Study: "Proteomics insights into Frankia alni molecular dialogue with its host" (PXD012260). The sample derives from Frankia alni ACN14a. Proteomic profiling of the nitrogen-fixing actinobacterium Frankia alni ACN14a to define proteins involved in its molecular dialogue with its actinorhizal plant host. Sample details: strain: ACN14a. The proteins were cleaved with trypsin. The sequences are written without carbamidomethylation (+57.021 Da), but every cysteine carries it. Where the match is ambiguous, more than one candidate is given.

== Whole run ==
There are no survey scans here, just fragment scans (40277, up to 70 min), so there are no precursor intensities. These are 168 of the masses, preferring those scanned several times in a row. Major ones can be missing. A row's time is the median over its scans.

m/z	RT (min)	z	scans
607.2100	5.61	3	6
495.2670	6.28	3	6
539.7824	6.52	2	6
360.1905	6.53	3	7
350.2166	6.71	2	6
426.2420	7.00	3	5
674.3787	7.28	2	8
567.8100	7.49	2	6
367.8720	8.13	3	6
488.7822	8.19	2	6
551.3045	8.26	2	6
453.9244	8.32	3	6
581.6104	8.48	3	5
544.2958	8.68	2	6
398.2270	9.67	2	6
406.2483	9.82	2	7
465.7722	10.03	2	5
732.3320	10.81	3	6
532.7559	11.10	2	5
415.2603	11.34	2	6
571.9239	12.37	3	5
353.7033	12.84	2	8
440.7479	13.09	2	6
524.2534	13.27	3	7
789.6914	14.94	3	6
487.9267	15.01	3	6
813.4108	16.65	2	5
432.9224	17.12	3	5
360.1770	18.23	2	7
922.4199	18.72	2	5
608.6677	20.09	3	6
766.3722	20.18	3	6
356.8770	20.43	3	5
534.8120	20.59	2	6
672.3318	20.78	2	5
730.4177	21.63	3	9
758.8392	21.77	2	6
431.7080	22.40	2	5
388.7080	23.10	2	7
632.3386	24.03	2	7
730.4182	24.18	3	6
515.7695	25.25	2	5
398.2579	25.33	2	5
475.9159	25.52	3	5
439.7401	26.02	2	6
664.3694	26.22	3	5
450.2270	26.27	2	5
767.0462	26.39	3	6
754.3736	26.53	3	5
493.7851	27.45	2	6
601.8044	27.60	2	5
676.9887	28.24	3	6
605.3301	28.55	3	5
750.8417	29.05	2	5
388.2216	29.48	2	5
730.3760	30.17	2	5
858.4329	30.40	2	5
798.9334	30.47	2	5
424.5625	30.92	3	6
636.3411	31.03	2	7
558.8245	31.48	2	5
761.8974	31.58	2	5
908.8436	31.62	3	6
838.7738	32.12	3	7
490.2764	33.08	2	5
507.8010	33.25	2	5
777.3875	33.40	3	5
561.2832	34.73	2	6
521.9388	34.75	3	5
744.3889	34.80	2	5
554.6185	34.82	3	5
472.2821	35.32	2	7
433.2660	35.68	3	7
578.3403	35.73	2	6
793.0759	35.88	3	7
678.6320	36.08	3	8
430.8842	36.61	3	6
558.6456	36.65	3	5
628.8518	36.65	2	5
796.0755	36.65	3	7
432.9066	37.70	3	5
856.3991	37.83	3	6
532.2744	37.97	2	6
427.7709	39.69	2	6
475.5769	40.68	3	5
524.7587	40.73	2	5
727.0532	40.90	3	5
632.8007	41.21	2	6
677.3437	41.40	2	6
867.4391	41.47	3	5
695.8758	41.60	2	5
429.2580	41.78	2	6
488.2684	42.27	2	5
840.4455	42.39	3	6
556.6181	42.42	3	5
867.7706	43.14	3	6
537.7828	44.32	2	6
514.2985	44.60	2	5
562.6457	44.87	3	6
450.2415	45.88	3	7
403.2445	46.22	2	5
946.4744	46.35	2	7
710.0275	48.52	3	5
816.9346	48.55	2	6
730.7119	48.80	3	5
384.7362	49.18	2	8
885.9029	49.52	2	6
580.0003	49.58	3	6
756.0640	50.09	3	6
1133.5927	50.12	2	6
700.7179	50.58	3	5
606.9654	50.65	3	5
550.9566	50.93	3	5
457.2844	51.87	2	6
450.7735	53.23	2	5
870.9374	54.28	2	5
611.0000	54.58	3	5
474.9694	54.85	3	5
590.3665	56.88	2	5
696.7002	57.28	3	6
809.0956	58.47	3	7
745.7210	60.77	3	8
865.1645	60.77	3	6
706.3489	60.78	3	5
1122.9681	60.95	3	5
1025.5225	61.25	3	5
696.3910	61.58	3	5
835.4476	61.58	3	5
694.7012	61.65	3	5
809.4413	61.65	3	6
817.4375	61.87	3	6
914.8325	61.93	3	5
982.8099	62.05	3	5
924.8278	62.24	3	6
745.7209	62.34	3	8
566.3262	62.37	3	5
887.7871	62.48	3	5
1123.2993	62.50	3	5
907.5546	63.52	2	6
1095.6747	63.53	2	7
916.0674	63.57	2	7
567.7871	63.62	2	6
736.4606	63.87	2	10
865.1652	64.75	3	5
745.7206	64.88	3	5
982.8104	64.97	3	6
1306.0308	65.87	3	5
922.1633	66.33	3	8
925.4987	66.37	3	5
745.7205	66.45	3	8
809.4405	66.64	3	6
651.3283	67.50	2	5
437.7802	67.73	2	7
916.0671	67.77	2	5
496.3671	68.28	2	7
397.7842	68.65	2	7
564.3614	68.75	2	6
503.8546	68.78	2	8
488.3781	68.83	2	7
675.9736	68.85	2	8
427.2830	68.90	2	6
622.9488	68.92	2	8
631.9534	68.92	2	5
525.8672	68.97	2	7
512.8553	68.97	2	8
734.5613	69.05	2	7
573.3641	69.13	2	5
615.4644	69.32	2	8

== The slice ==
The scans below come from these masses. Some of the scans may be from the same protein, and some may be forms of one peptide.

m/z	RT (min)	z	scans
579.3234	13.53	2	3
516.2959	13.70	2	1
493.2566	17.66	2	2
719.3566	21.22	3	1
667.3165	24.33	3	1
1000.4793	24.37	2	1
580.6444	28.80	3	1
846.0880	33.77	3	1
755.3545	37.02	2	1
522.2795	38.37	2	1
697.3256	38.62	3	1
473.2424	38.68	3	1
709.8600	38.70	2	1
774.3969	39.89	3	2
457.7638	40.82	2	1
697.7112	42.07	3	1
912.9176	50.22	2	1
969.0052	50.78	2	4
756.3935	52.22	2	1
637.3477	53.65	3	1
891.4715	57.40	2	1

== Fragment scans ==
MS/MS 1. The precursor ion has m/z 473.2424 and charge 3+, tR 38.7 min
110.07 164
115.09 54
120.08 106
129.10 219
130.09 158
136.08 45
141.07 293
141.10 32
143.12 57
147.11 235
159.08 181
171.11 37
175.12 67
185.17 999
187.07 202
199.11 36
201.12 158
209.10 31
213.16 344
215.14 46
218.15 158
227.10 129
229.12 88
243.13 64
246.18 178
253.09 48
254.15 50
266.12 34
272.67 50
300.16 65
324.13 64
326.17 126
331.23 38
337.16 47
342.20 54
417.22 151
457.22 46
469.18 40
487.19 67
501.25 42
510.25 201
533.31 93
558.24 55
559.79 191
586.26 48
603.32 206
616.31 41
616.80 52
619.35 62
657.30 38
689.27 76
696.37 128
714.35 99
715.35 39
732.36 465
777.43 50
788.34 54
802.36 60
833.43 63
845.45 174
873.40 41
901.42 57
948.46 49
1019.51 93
Candidates, best first:
- ADIVADHYAMLAK | 99%
Matched peaks: {"imm(H)": 110.07, "y1-H2O": 129.10, "y1-NH3": 130.09, "imm(Y)": 136.08, "y1": 147.11, "a2": 159.08, "b2": 187.07, "y2-NH3": 201.12, "y2": 218.15, "b3": 300.16, "internal ADH": 324.13, "y3": 331.23, "y7++": 417.22, "internal ADHY": 487.19, "y9-H2O++": 501.25, "y9++": 510.25, "y5": 533.31, "y10++": 559.79, "y6": 696.37, "y7": 833.43, "y8": 948.46, "y9": 1019.51}

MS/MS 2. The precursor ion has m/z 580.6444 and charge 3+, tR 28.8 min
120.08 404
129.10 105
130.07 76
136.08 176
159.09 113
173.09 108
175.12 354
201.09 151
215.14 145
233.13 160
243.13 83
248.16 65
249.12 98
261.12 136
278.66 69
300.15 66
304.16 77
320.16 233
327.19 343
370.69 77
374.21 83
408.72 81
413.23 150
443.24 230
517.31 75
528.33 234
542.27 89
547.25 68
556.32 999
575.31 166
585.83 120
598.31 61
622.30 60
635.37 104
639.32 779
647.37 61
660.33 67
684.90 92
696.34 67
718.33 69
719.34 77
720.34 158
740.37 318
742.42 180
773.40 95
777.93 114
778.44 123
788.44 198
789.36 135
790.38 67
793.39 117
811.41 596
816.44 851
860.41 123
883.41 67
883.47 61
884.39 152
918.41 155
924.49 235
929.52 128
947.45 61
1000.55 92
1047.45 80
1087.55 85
Candidates, best first:
- RSAGALPYLATPEHTR | 99%
Matched peaks: {"imm(Y)": 136.08, "internal AT": 173.09, "y1": 175.12, "internal PY-CO": 233.13, "internal PY": 261.12, "b6++": 278.66, "y5++": 320.16, "b7++": 327.19, "y6++": 370.69, "internal LPY": 374.21, "b8++": 408.72, "y3": 413.23, "b5": 443.24, "a6": 528.33, "y4": 542.27, "b6": 556.32, "y5-NH3": 622.30, "y5": 639.32, "y6": 740.37, "a8": 788.44, "y7-H2O": 793.39, "y7": 811.41, "b8": 816.44, "y8": 924.49, "b9": 929.52, "b10": 1000.55, "y9": 1087.55}

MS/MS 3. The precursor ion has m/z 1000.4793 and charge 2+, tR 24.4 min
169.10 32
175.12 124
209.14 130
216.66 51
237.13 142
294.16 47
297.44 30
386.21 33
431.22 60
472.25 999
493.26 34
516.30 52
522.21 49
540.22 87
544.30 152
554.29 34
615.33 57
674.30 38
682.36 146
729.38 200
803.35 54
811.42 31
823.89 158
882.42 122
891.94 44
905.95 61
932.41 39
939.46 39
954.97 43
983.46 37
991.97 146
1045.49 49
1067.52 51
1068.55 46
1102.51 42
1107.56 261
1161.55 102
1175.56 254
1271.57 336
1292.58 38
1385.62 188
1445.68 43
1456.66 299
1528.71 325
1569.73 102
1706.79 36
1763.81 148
Candidates, best first:
- HVGHLANPELEESDPAER | 99%
Matched peaks: {"internal PA": 169.10, "y1": 175.12, "a2": 209.14, "b2": 237.13, "b3": 294.16, "b4": 431.22, "y4": 472.25, "a5": 516.30, "b5": 544.30, "b6": 615.33, "y6": 674.30, "b7": 729.38, "y7": 803.35, "y16++": 882.42, "y8": 932.41, "precursor-NH3++": 991.97, "y9": 1045.49, "b10": 1068.55, "y11": 1271.57, "y12": 1385.62, "y13": 1456.66, "b14": 1528.71, "y14": 1569.73, "y15": 1706.79, "y16": 1763.81}

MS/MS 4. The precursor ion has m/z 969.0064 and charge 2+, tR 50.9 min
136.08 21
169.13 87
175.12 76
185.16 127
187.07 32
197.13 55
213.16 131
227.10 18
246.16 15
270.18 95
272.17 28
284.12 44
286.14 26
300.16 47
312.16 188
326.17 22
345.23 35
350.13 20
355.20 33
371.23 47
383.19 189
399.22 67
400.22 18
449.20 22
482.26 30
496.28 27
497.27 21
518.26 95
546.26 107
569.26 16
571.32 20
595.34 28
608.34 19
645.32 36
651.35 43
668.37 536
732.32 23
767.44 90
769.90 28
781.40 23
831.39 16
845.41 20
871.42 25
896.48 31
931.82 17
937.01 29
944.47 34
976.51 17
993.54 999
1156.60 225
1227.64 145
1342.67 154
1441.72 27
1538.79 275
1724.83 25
Candidates, best first:
- VLGEPVDAYPEVPPEVAR | 99%
Matched peaks: {"imm(Y)": 136.08, "internal PV-CO": 169.13, "y1": 175.12, "a2": 185.16, "internal GE": 187.07, "internal PV": 197.13, "b2": 213.16, "internal EP": 227.10, "y2": 246.16, "b3": 270.18, "internal GEP": 284.12, "internal VDA": 286.14, "internal LGE": 300.16, "internal PVD": 312.16, "internal EPV": 326.17, "y3": 345.23, "internal DAY": 350.13, "a4": 371.23, "internal GEPV": 383.19, "b4": 399.22, "internal VDAY": 449.20, "b5": 496.28, "y9++": 497.27, "internal PVDAY": 546.26, "y5": 571.32, "b6": 595.34, "y6-NH3": 651.35, "y6": 668.37, "y7": 767.44, "y14++": 769.90, "b8": 781.40, "y8": 896.48, "b9": 944.47, "y9-NH3": 976.51, "y9": 993.54, "y10": 1156.60, "y11": 1227.64, "y12": 1342.67, "y13": 1441.72, "y14": 1538.79, "y16": 1724.83}

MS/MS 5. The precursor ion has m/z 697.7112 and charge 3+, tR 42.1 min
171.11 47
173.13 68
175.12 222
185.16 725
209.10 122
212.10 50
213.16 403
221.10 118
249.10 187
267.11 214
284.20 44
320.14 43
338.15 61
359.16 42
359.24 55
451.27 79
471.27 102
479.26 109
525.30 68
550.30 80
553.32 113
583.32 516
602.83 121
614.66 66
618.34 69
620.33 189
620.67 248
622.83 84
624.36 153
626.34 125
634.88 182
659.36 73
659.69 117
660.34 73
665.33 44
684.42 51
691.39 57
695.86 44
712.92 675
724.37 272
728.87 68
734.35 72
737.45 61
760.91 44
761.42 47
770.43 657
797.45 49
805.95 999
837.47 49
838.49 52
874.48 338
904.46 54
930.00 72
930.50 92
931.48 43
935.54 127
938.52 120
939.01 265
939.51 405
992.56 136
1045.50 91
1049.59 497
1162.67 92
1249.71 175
Candidates, best first:
- LVASAEGDVSIGGPTLAGHAIR | 99%
Matched peaks: {"y1": 175.12, "a2": 185.16, "internal GGP": 212.10, "b2": 213.16, "b3": 284.20, "internal ASAE": 359.16, "y3": 359.24, "y11++": 525.30, "y5": 553.32, "y6": 624.36, "y7": 737.45, "y16++": 760.91, "y16++ iso1": 761.42, "y8": 838.49, "y19++": 904.46, "y20-NH3++": 931.48, "y9": 935.54, "y10": 992.56, "y11": 1049.59, "y12": 1162.67, "y13": 1249.71}

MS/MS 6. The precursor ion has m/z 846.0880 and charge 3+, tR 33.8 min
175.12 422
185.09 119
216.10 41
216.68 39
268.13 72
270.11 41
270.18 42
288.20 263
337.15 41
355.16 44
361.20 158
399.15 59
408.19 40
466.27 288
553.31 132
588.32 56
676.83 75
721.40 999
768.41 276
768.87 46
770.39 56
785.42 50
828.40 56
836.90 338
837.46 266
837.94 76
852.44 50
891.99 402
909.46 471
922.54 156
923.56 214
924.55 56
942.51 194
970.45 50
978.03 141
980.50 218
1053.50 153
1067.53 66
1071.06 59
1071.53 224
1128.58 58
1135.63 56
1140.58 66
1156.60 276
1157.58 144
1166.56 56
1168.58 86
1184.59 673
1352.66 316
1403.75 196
Candidates, best first:
- SAGPGVRDETTIPSTSAGMPASPPPR | 99%
Matched peaks: {"y1": 175.12, "internal PS": 185.09, "b3": 216.10, "y7++": 361.20, "y4": 466.27, "y5": 553.31, "y14++": 676.83, "y7": 721.40, "y8": 852.44, "y9": 909.46, "b10": 970.45, "y10": 980.50, "b11-H2O": 1053.50, "y11": 1067.53, "b11": 1071.53, "a12": 1156.60, "b12-H2O": 1166.56, "y12": 1168.58, "b12": 1184.59, "y14": 1352.66}

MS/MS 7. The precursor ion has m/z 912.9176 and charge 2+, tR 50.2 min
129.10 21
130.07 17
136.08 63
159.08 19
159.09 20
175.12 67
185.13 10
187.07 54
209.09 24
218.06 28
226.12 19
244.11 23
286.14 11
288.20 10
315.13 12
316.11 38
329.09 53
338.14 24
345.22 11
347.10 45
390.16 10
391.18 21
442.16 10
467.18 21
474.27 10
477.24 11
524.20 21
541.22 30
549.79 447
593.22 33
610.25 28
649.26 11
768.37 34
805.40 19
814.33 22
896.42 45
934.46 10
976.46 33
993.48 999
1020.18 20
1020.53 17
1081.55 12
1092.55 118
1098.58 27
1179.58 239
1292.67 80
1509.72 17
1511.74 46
Candidates, best first:
- GEEGCLSVPGAYMEVAR | 99%
Matched peaks: {"imm(Y)": 136.08, "a2": 159.08, "y1": 175.12, "b2": 187.07, "internal GC": 218.06, "internal PGA": 226.12, "b3": 316.11, "internal EGC-H2O": 329.09, "y3": 345.22, "internal EGC": 347.10, "y4": 474.27, "internal PGAYME": 649.26, "y6": 768.37, "b8-H2O": 814.33, "y9-NH3": 976.46, "y9": 993.48, "y10": 1092.55, "y11": 1179.58, "y12": 1292.67, "y14": 1509.72}

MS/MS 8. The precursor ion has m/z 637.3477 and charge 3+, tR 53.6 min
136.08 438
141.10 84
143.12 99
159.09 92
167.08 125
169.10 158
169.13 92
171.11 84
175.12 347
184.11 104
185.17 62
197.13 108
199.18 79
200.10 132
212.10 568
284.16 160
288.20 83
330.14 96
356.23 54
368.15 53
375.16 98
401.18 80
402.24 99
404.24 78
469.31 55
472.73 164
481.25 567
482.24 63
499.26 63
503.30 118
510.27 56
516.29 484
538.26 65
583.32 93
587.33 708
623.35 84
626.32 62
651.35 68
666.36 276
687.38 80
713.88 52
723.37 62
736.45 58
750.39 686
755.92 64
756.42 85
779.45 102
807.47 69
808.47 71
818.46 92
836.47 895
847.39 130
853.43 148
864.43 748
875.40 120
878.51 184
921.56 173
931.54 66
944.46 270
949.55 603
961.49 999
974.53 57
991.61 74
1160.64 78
Candidates, best first:
- KGIGFYLGLPNYANNLR | 99%
Matched peaks: {"imm(Y)": 136.08, "b3-H2O++": 141.10, "internal GI-CO": 143.12, "b2-NH3": 169.10, "internal GI": 171.11, "y1": 175.12, "internal PN-CO": 184.11, "internal PN": 212.10, "y2": 288.20, "b4": 356.23, "y3": 402.24, "y8-NH3++": 472.73, "y8++": 481.25, "y4-NH3": 499.26, "b5": 503.30, "y4": 516.29, "y5": 587.33, "b6": 666.36, "y6": 750.39, "b7": 779.45, "a8": 808.47, "b8-H2O": 818.46, "b8": 836.47, "y7": 864.43, "a9": 921.56, "b9-H2O": 931.54, "y8-NH3": 944.46, "b9": 949.55, "y8": 961.49, "b11": 1160.64}
Likely co-fragmented peptide: HLVTTALAALPAP, charge 2, m/z 637.88; its peaks: y3 284.16, b6 623.35, b8 807.47, b9 878.51

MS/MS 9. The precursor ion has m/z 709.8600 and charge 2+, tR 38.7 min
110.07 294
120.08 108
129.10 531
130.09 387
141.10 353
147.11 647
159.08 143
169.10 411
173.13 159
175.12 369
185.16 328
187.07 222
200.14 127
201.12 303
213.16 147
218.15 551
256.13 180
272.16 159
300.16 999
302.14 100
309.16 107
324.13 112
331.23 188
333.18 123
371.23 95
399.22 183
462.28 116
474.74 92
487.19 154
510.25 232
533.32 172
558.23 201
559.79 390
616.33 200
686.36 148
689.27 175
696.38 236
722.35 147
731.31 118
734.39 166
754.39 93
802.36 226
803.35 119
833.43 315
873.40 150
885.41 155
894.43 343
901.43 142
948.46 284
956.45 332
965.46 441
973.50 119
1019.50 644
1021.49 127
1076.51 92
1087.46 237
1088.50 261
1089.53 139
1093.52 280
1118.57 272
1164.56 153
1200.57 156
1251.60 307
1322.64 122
Candidates, best first:
- ADIVADHYAMLAK picked at isotope +1 | 99%
Matched peaks: {"imm(H)": 110.07, "y1-H2O": 129.10, "y1-NH3": 130.09, "y1": 147.11, "a2": 159.08, "internal IV-CO": 185.16, "b2": 187.07, "y2-H2O": 200.14, "y2-NH3": 201.12, "internal IV": 213.16, "y2": 218.15, "a3": 272.16, "b3": 300.16, "internal ADH": 324.13, "y3": 331.23, "a4": 371.23, "b4": 399.22, "y4": 462.28, "y8++": 474.74, "internal ADHY": 487.19, "y9++": 510.25, "y5": 533.32, "y10++": 559.79, "y11++": 616.33, "y6": 696.38, "b7": 722.35, "y7": 833.43, "b8": 885.41, "y8": 948.46, "b9": 956.45, "y9": 1019.50, "y10": 1118.57, "b11": 1200.57}

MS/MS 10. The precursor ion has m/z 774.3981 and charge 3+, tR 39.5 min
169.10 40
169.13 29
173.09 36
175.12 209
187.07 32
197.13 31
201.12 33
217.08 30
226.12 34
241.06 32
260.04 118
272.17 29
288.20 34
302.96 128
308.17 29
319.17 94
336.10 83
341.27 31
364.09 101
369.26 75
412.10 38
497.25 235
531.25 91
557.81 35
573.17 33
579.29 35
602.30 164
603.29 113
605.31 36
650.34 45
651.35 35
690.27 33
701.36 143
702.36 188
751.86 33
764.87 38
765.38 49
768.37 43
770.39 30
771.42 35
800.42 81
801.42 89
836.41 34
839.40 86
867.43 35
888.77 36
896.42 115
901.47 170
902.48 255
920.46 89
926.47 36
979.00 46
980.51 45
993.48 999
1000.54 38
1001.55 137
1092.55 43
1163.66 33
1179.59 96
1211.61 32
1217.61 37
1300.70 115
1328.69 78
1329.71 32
Compared with scan 7, the neutral mass is about 496.35 Da heavier. Shared peaks include scan 7's y1, y6, y9, y10 and y11.
Candidates, best first:
- RLVKGEEGCLSVPGAYMEVAR | 90%
Matched peaks: {"y1": 175.12, "internal PGA": 226.12, "a3": 341.27, "b3": 369.26, "y9++": 497.25, "y5": 605.31, "y6": 768.37, "y7": 839.40, "y8": 896.42, "y9": 993.48, "y10": 1092.55, "y11": 1179.59, "b11-H2O": 1211.61, "a12": 1300.70, "b12": 1328.69}
Likely co-fragmented peptide: LDTSEVTVVAPDSGR, charge 2, m/z 773.39; its peaks: y3 319.17, y5 531.25, y7 701.36, y9 901.47, y10 1000.54

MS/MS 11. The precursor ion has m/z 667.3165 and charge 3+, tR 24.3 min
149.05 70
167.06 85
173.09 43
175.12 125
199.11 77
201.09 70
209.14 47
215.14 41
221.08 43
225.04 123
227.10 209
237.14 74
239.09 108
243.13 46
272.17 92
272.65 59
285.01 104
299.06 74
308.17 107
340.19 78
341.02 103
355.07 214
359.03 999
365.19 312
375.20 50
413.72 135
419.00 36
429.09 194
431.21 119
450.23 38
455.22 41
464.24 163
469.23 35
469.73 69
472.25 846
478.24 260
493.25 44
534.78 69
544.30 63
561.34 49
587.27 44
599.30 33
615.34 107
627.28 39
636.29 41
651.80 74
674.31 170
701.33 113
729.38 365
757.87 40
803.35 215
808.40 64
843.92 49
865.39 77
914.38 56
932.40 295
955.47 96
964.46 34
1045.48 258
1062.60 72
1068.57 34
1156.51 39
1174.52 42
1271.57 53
The same neutral mass as scan 3, at another charge and at about the same time. Shared peaks include that scan's b10, y1, y4, y6, y7, y8, y9 and y11.
Candidates, best first:
- HVGHLANPELEESDPAER | 90%
Matched peaks: {"internal AE-CO": 173.09, "y1": 175.12, "internal PE-CO": 199.11, "internal AE": 201.09, "a2": 209.14, "internal EL-CO": 215.14, "internal PE": 227.10, "b2": 237.14, "internal EL": 243.13, "b5++": 272.65, "b6++": 308.17, "internal PEL": 340.19, "b7++": 365.19, "y3": 375.20, "b8++": 413.72, "b4": 431.21, "y4-NH3": 455.22, "b9-H2O++": 469.23, "b9-NH3++": 469.73, "y4": 472.25, "b9++": 478.24, "b10++": 534.78, "b5": 544.30, "b11++": 599.30, "b6": 615.34, "y11-H2O++": 627.28, "y11++": 636.29, "y6": 674.31, "b7": 729.38, "y7": 803.35, "y8-H2O": 914.38, "y8": 932.40, "b9": 955.47, "y9": 1045.48, "b10": 1068.57, "y10-H2O": 1156.51, "y10": 1174.52, "y11": 1271.57}

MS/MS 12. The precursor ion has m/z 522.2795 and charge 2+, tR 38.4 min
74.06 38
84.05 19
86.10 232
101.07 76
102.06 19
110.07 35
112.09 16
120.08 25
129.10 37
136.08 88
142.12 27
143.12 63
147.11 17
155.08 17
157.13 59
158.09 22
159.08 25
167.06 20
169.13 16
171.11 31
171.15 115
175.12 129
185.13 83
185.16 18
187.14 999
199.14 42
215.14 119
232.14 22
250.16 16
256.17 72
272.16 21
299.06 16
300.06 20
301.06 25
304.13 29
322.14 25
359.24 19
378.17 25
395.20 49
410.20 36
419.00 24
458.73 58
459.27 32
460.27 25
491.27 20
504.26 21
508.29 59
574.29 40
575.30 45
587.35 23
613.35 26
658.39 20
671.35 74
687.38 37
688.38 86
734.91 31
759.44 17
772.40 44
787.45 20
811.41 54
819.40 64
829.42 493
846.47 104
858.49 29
Candidates, best first:
- TIGTYLYGR | 99%
Matched peaks: {"a1": 74.06, "imm(L/I)": 86.10, "imm(R-NH3)": 112.09, "imm(Y)": 136.08, "internal IG-CO": 143.12, "y1-NH3": 158.09, "internal GT": 159.08, "internal IG": 171.11, "y1": 175.12, "a2": 187.14, "b2": 215.14, "y2": 232.14, "b3": 272.16, "internal GTY-H2O": 304.13, "internal GTY": 322.14, "y3-NH3": 378.17, "y3": 395.20, "y4-NH3": 491.27, "y4": 508.29, "y5": 671.35, "y6": 772.40, "y7-H2O": 811.41, "y7": 829.42}
Likely co-fragmented peptide: VVSTALDLAR, charge 2, m/z 522.81; its peaks: b2 199.14, y3 359.24, y5 587.35, y6 658.39, y7 759.44, y8 846.47

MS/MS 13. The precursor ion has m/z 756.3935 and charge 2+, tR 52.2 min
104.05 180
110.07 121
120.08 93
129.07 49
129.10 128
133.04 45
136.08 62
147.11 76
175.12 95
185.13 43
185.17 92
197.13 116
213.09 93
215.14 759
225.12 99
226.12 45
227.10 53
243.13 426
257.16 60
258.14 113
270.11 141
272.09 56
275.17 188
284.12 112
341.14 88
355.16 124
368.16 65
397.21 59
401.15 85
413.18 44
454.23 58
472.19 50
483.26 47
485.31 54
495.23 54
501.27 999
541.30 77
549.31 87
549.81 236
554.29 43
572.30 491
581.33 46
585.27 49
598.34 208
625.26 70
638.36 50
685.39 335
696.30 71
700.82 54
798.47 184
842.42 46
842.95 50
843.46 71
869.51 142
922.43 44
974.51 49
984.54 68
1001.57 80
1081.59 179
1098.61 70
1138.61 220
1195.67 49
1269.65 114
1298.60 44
Candidates, best first:
- EIMGPDALLAPEQK | 99%
Matched peaks: {"imm(M)": 104.05, "y1-H2O": 129.10, "y1": 147.11, "internal AL": 185.13, "internal PD": 213.09, "a2": 215.14, "b2-H2O": 225.12, "internal PE": 227.10, "b2": 243.13, "y2-H2O": 257.16, "y2-NH3": 258.14, "internal GPD": 270.11, "y2": 275.17, "internal PDA": 284.12, "internal GPDA": 341.14, "internal PEQ": 355.16, "internal PDAL": 397.21, "internal MGPD": 401.15, "b4-H2O": 413.18, "y4-H2O": 483.26, "y4": 501.27, "y10++": 541.30, "y5-H2O": 554.29, "y5": 572.30, "internal PDALLA": 581.33, "b6-H2O": 625.26, "y6": 685.39, "b7-H2O": 696.30, "y7": 798.47, "y8": 869.51, "y9": 984.54, "y10": 1081.59, "y11": 1138.61, "y12": 1269.65}

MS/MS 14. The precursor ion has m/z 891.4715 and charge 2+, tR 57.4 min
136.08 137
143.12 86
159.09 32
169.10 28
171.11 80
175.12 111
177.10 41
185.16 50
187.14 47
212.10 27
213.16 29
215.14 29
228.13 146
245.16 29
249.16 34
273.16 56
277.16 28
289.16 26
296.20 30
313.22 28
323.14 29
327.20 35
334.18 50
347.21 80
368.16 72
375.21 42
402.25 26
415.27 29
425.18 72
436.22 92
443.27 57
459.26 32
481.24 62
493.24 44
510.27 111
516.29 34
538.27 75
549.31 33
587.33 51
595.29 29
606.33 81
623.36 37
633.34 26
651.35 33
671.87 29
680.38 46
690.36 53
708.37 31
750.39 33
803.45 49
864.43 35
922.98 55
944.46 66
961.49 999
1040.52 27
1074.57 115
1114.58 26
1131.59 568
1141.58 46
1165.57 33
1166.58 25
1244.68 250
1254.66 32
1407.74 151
Against scan 8, the neutral mass is about 128.09 Da lighter. The peaks in common include scan 8's y1, y3, y4, y5, y6, y7, y8 and y8++. Shifted by that mass: that scan's b4 to 228.13 (b3 here), b5 to 375.21 (b4 here), b6 to 538.27 (b5 here), b7 to 651.35 (b6 here), b8 to 708.37 (b7 here).
Candidates, best first:
- GIGFYLGLPNYANNLR | 99%
Matched peaks: {"imm(Y)": 136.08, "a2": 143.12, "b2": 171.11, "y1": 175.12, "internal PN": 212.10, "b3": 228.13, "internal YL-CO": 249.16, "internal YL": 277.16, "internal YLG": 334.18, "a4": 347.21, "internal GFY": 368.16, "b4": 375.21, "y3": 402.25, "y8++": 481.24, "a5": 510.27, "y4": 516.29, "b5": 538.27, "y5": 587.33, "a6": 623.36, "b6-H2O": 633.34, "b6": 651.35, "a7": 680.38, "b7-H2O": 690.36, "b7": 708.37, "y6": 750.39, "b8-H2O": 803.45, "y7": 864.43, "y8-NH3": 944.46, "y8": 961.49, "y9": 1074.57, "y10": 1131.59, "y11": 1244.68, "y12": 1407.74}

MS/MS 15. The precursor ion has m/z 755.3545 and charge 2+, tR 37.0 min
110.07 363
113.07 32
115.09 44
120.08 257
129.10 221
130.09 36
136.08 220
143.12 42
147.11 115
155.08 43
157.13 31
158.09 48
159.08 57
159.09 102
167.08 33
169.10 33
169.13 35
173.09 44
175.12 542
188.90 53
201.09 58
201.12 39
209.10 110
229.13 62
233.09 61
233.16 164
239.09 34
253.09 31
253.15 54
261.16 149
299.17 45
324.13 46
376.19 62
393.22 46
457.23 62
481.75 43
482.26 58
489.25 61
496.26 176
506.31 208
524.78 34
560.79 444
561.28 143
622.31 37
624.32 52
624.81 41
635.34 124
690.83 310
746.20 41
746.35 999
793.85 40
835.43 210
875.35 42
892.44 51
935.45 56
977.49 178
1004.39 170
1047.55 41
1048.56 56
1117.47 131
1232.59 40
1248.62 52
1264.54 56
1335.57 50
Candidates, best first:
- EMEERAEEIFAR | 99%
Matched peaks: {"imm(F)": 120.08, "y1-NH3": 158.09, "internal AE-CO": 173.09, "y1": 175.12, "internal AE": 201.09, "y2-NH3": 229.13, "a2": 233.09, "internal IF-CO": 233.16, "internal IF": 261.16, "y3-NH3": 376.19, "y3": 393.22, "y8++": 496.26, "y4": 506.31, "y9++": 560.79, "y5": 635.34, "y11++": 690.83, "precursor-H2O++": 746.35, "y7": 835.43, "b7": 875.35, "b8": 1004.39, "b9": 1117.47, "y10-NH3": 1232.59, "b10": 1264.54, "b11": 1335.57}

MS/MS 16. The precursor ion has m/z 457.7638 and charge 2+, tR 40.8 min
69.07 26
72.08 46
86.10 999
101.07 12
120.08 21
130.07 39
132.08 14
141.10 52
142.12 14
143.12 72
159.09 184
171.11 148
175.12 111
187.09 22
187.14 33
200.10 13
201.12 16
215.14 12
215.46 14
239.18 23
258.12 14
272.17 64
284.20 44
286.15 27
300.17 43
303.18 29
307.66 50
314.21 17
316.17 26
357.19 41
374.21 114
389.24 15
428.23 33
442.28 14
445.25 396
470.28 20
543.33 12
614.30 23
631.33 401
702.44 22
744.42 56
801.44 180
Candidates, best first:
- IGLWAAQR | 99%
Matched peaks: {"imm(L/I)": 86.10, "imm(Q)": 101.07, "a2": 143.12, "imm(W)": 159.09, "b2": 171.11, "y1": 175.12, "internal AQ": 200.10, "internal WA": 258.12, "internal LW-CO": 272.17, "b3": 284.20, "y2-NH3": 286.15, "internal LW": 300.17, "y2": 303.18, "y5-NH3++": 307.66, "y5++": 316.17, "y3-NH3": 357.19, "y3": 374.21, "y4-NH3": 428.23, "a4": 442.28, "y4": 445.25, "b4": 470.28, "y5-NH3": 614.30, "y5": 631.33, "y6": 744.42, "y7": 801.44}

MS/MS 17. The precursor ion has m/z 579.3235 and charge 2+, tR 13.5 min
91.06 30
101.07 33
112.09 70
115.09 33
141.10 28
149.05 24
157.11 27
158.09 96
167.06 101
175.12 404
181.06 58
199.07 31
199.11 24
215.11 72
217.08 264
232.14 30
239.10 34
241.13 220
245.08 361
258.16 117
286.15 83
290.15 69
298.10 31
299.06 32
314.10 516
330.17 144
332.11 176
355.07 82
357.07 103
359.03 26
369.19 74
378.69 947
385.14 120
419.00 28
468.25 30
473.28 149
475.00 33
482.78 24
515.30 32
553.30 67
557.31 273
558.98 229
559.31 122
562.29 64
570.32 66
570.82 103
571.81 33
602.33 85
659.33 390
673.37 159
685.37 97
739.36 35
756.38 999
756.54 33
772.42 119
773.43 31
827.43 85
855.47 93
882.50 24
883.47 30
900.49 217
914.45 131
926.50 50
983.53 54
Candidates, best first:
- RATTAPSGLAGR | 60%
- RTATAPSGLAGR | 10%
These differ by one swap of neighbours.
Matched peaks (best match): {"imm(R-NH3)": 112.09, "y1-H2O": 157.11, "y1-NH3": 158.09, "y1": 175.12, "y2-NH3": 215.11, "y2": 232.14, "y3-NH3": 286.15, "y5": 473.28, "precursor-H2O++": 570.32, "precursor-NH3++": 570.82, "b7": 685.37, "b9": 855.47, "b11": 983.53}

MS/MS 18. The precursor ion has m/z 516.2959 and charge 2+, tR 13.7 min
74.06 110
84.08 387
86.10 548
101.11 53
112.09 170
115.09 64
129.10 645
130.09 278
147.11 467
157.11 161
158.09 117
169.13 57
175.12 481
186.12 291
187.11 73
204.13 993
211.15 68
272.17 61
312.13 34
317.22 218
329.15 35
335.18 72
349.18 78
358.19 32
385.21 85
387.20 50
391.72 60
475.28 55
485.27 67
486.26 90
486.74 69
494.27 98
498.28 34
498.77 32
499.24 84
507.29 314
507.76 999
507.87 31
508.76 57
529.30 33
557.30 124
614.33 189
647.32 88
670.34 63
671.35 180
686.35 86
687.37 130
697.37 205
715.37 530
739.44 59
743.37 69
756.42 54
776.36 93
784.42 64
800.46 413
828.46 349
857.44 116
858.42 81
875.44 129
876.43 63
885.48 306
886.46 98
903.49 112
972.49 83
Candidates, best first:
- RTEVAGTLGK | 99%
Matched peaks: {"imm(T)": 74.06, "imm(K-NH3)": 84.08, "imm(L/I)": 86.10, "imm(K)": 101.11, "imm(R-NH3)": 112.09, "y1-H2O": 129.10, "y1-NH3": 130.09, "y1": 147.11, "y2-H2O": 186.12, "y2-NH3": 187.11, "y2": 204.13, "y3": 317.22, "b7-H2O++": 349.18, "b7++": 358.19, "b3": 387.20, "y5": 475.28, "b4": 486.26, "precursor-H2O++": 507.29, "y6-NH3": 529.30, "b5": 557.30, "b6": 614.33, "a7": 687.37, "b7-H2O": 697.37, "b7": 715.37, "y8-H2O": 756.42, "a8": 800.46, "b8": 828.46, "b9": 885.48}

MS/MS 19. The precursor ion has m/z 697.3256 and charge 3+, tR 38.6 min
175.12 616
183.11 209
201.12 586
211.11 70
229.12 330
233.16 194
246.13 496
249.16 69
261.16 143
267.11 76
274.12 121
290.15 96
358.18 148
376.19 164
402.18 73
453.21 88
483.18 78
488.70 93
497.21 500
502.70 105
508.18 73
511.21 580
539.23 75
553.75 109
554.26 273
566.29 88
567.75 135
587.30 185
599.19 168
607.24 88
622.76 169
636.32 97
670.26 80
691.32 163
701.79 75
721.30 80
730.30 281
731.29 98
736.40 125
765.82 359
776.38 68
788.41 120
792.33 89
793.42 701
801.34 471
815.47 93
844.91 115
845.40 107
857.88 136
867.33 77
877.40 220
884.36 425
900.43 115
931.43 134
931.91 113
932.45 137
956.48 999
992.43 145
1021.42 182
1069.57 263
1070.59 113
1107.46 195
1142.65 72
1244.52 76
Candidates, best first:
- CLQHETDHLYGGLYLDR | 90%
Matched peaks: {"y1": 175.12, "internal LD-CO": 201.12, "internal LD": 229.12, "a2": 246.13, "internal HE": 267.11, "b2": 274.12, "y2": 290.15, "b3": 402.18, "internal HETD": 483.18, "b8-NH3++": 502.70, "b8++": 511.21, "y4": 566.29, "b9++": 567.75, "y6": 736.40, "y13++": 776.38, "y7": 793.42, "y14++": 844.91, "b7-NH3": 867.33, "b7": 884.36, "y15-NH3++": 900.43, "y8": 956.48, "b8": 1021.42, "y9": 1069.57}

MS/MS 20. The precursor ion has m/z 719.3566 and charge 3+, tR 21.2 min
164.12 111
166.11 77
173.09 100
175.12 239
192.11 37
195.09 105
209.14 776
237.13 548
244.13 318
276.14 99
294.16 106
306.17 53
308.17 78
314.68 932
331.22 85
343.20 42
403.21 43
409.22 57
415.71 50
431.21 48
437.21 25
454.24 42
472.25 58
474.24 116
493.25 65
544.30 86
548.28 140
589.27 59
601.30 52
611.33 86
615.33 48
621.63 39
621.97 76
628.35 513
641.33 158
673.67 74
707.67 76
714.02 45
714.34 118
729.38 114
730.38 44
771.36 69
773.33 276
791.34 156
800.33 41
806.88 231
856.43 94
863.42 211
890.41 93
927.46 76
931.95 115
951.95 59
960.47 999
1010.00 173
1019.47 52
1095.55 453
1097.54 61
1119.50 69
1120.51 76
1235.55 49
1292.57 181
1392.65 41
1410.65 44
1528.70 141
Compared with scan 3, this peptide measures about 156.10 Da heavier. The peaks in common include that scan's b2, b3, b4, b5, b6, b7, b14 and y1. Moved by the same mass, divided by the ion's charge: scan 3's y4 to 628.35 (y5 here), y16++ to 960.47 (y17++ here).
Candidates, best first:
- HVGHLANPELEESDPAERR | 99%
Matched peaks: {"y2++": 166.11, "y1": 175.12, "internal GH": 195.09, "a2": 209.14, "b2": 237.13, "b3-H2O": 276.14, "b3": 294.16, "y5-NH3++": 306.17, "b6++": 308.17, "y5++": 314.68, "y2": 331.22, "y7++": 415.71, "b4": 431.21, "internal PAER": 454.24, "b5": 544.30, "y10++": 601.30, "y5-NH3": 611.33, "b6": 615.33, "y16+++": 621.63, "y16+++ iso1": 621.97, "y5": 628.35, "y18+++": 673.67, "y12++": 714.34, "b7": 729.38, "y13++": 771.36, "y14++": 806.88, "y15++": 863.42, "y16++": 931.95, "y17-NH3++": 951.95, "y17++": 960.47, "y18++": 1010.00, "y12-NH3": 1410.65, "b14": 1528.70}

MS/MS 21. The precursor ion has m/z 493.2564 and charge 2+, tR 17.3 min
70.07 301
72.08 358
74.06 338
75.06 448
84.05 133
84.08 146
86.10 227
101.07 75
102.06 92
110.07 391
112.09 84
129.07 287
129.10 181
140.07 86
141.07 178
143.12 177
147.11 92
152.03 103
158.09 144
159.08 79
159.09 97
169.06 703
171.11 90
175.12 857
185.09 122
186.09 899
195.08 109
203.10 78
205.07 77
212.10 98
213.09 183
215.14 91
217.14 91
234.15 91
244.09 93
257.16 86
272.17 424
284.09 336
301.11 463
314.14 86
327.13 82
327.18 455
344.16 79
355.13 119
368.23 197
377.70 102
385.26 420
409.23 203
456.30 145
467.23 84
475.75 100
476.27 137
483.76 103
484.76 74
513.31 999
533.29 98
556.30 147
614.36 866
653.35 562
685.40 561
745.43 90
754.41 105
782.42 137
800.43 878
Candidates, best first:
- GQDATGAPLR | 99%
Matched peaks: {"imm(P)": 70.07, "imm(T)": 74.06, "imm(Q-NH3)": 84.05, "imm(L/I)": 86.10, "imm(Q)": 101.07, "imm(R-NH3)": 112.09, "internal GA": 129.07, "internal TG-H2O": 141.07, "a2": 158.09, "internal TG": 159.08, "b2-NH3": 169.06, "y1": 175.12, "b2": 186.09, "internal QD": 244.09, "y5++": 257.16, "b3-NH3": 284.09, "b3": 301.11, "b4-NH3": 355.13, "y3-NH3": 368.23, "y3": 385.26, "y4": 456.30, "y5": 513.31, "y6": 614.36, "y7": 685.40, "y8-H2O": 782.42, "y8": 800.43}

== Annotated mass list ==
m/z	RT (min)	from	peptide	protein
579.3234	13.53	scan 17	RATTAPSGLAGR (uncertain)	Serine protease (Partial match) (Q0RCW1), if the peptide is right
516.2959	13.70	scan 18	RTEVAGTLGK	def
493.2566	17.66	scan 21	GQDATGAPLR	def
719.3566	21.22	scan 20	HVGHLANPELEESDPAERR	def
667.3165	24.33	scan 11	HVGHLANPELEESDPAER	def
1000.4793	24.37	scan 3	HVGHLANPELEESDPAER	def
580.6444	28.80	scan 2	RSAGALPYLATPEHTR	Luciferase-like domain-containing protein (Q0RBE0)
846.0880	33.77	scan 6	SAGPGVRDETTIPSTSAGMPASPPPR	Serine protease (Partial match) (Q0RCW1)
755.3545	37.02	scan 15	EMEERAEEIFAR	def
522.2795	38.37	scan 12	TIGTYLYGR	Bacterial bifunctional deaminase-reductase C-terminal domain-containing protein (Q0RSB1)
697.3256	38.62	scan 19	CLQHETDHLYGGLYLDR	def
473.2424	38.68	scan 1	ADIVADHYAMLAK	Luciferase-like domain-containing protein (Q0RBE0)
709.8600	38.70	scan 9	ADIVADHYAMLAK picked at isotope +1	Luciferase-like domain-containing protein (Q0RBE0)
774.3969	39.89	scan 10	RLVKGEEGCLSVPGAYMEVAR	def
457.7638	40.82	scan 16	IGLWAAQR	Luciferase-like domain-containing protein (Q0RBE0)
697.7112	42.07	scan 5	LVASAEGDVSIGGPTLAGHAIR	Bacterial bifunctional deaminase-reductase C-terminal domain-containing protein (Q0RSB1)
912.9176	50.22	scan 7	GEEGCLSVPGAYMEVAR	def
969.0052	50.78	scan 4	VLGEPVDAYPEVPPEVAR	def
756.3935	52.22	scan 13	EIMGPDALLAPEQK	Luciferase-like domain-containing protein (Q0RBE0)
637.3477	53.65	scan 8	KGIGFYLGLPNYANNLR	Luciferase-like domain-containing protein (Q0RBE0)
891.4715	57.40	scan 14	GIGFYLGLPNYANNLR	Luciferase-like domain-containing protein (Q0RBE0)

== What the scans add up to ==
- Scans 1, 2, 8, 9, 13, 14 and 16: 6 peptides of Luciferase-like domain-containing protein (FRAAL6623, Q0RBE0). These scans cover residues 8-15, 75-87, 153-168, 172-185 and 201-217 of its 292 residues.
- Scans 3, 4, 7, 10, 11, 15, 18, 19, 20 and 21: 9 peptides of Peptide deformylase (def, Q0RUN7). These scans cover residues 21-38, 110-148, 156-165, 175-191 and 203-224 of its 224 residues.
- Scans 5 and 12: 2 peptides of Bacterial bifunctional deaminase-reductase C-terminal domain-containing protein (FRAAL0887, Q0RSB1). These scans cover residues 39-47 and 132-153 of its 207 residues.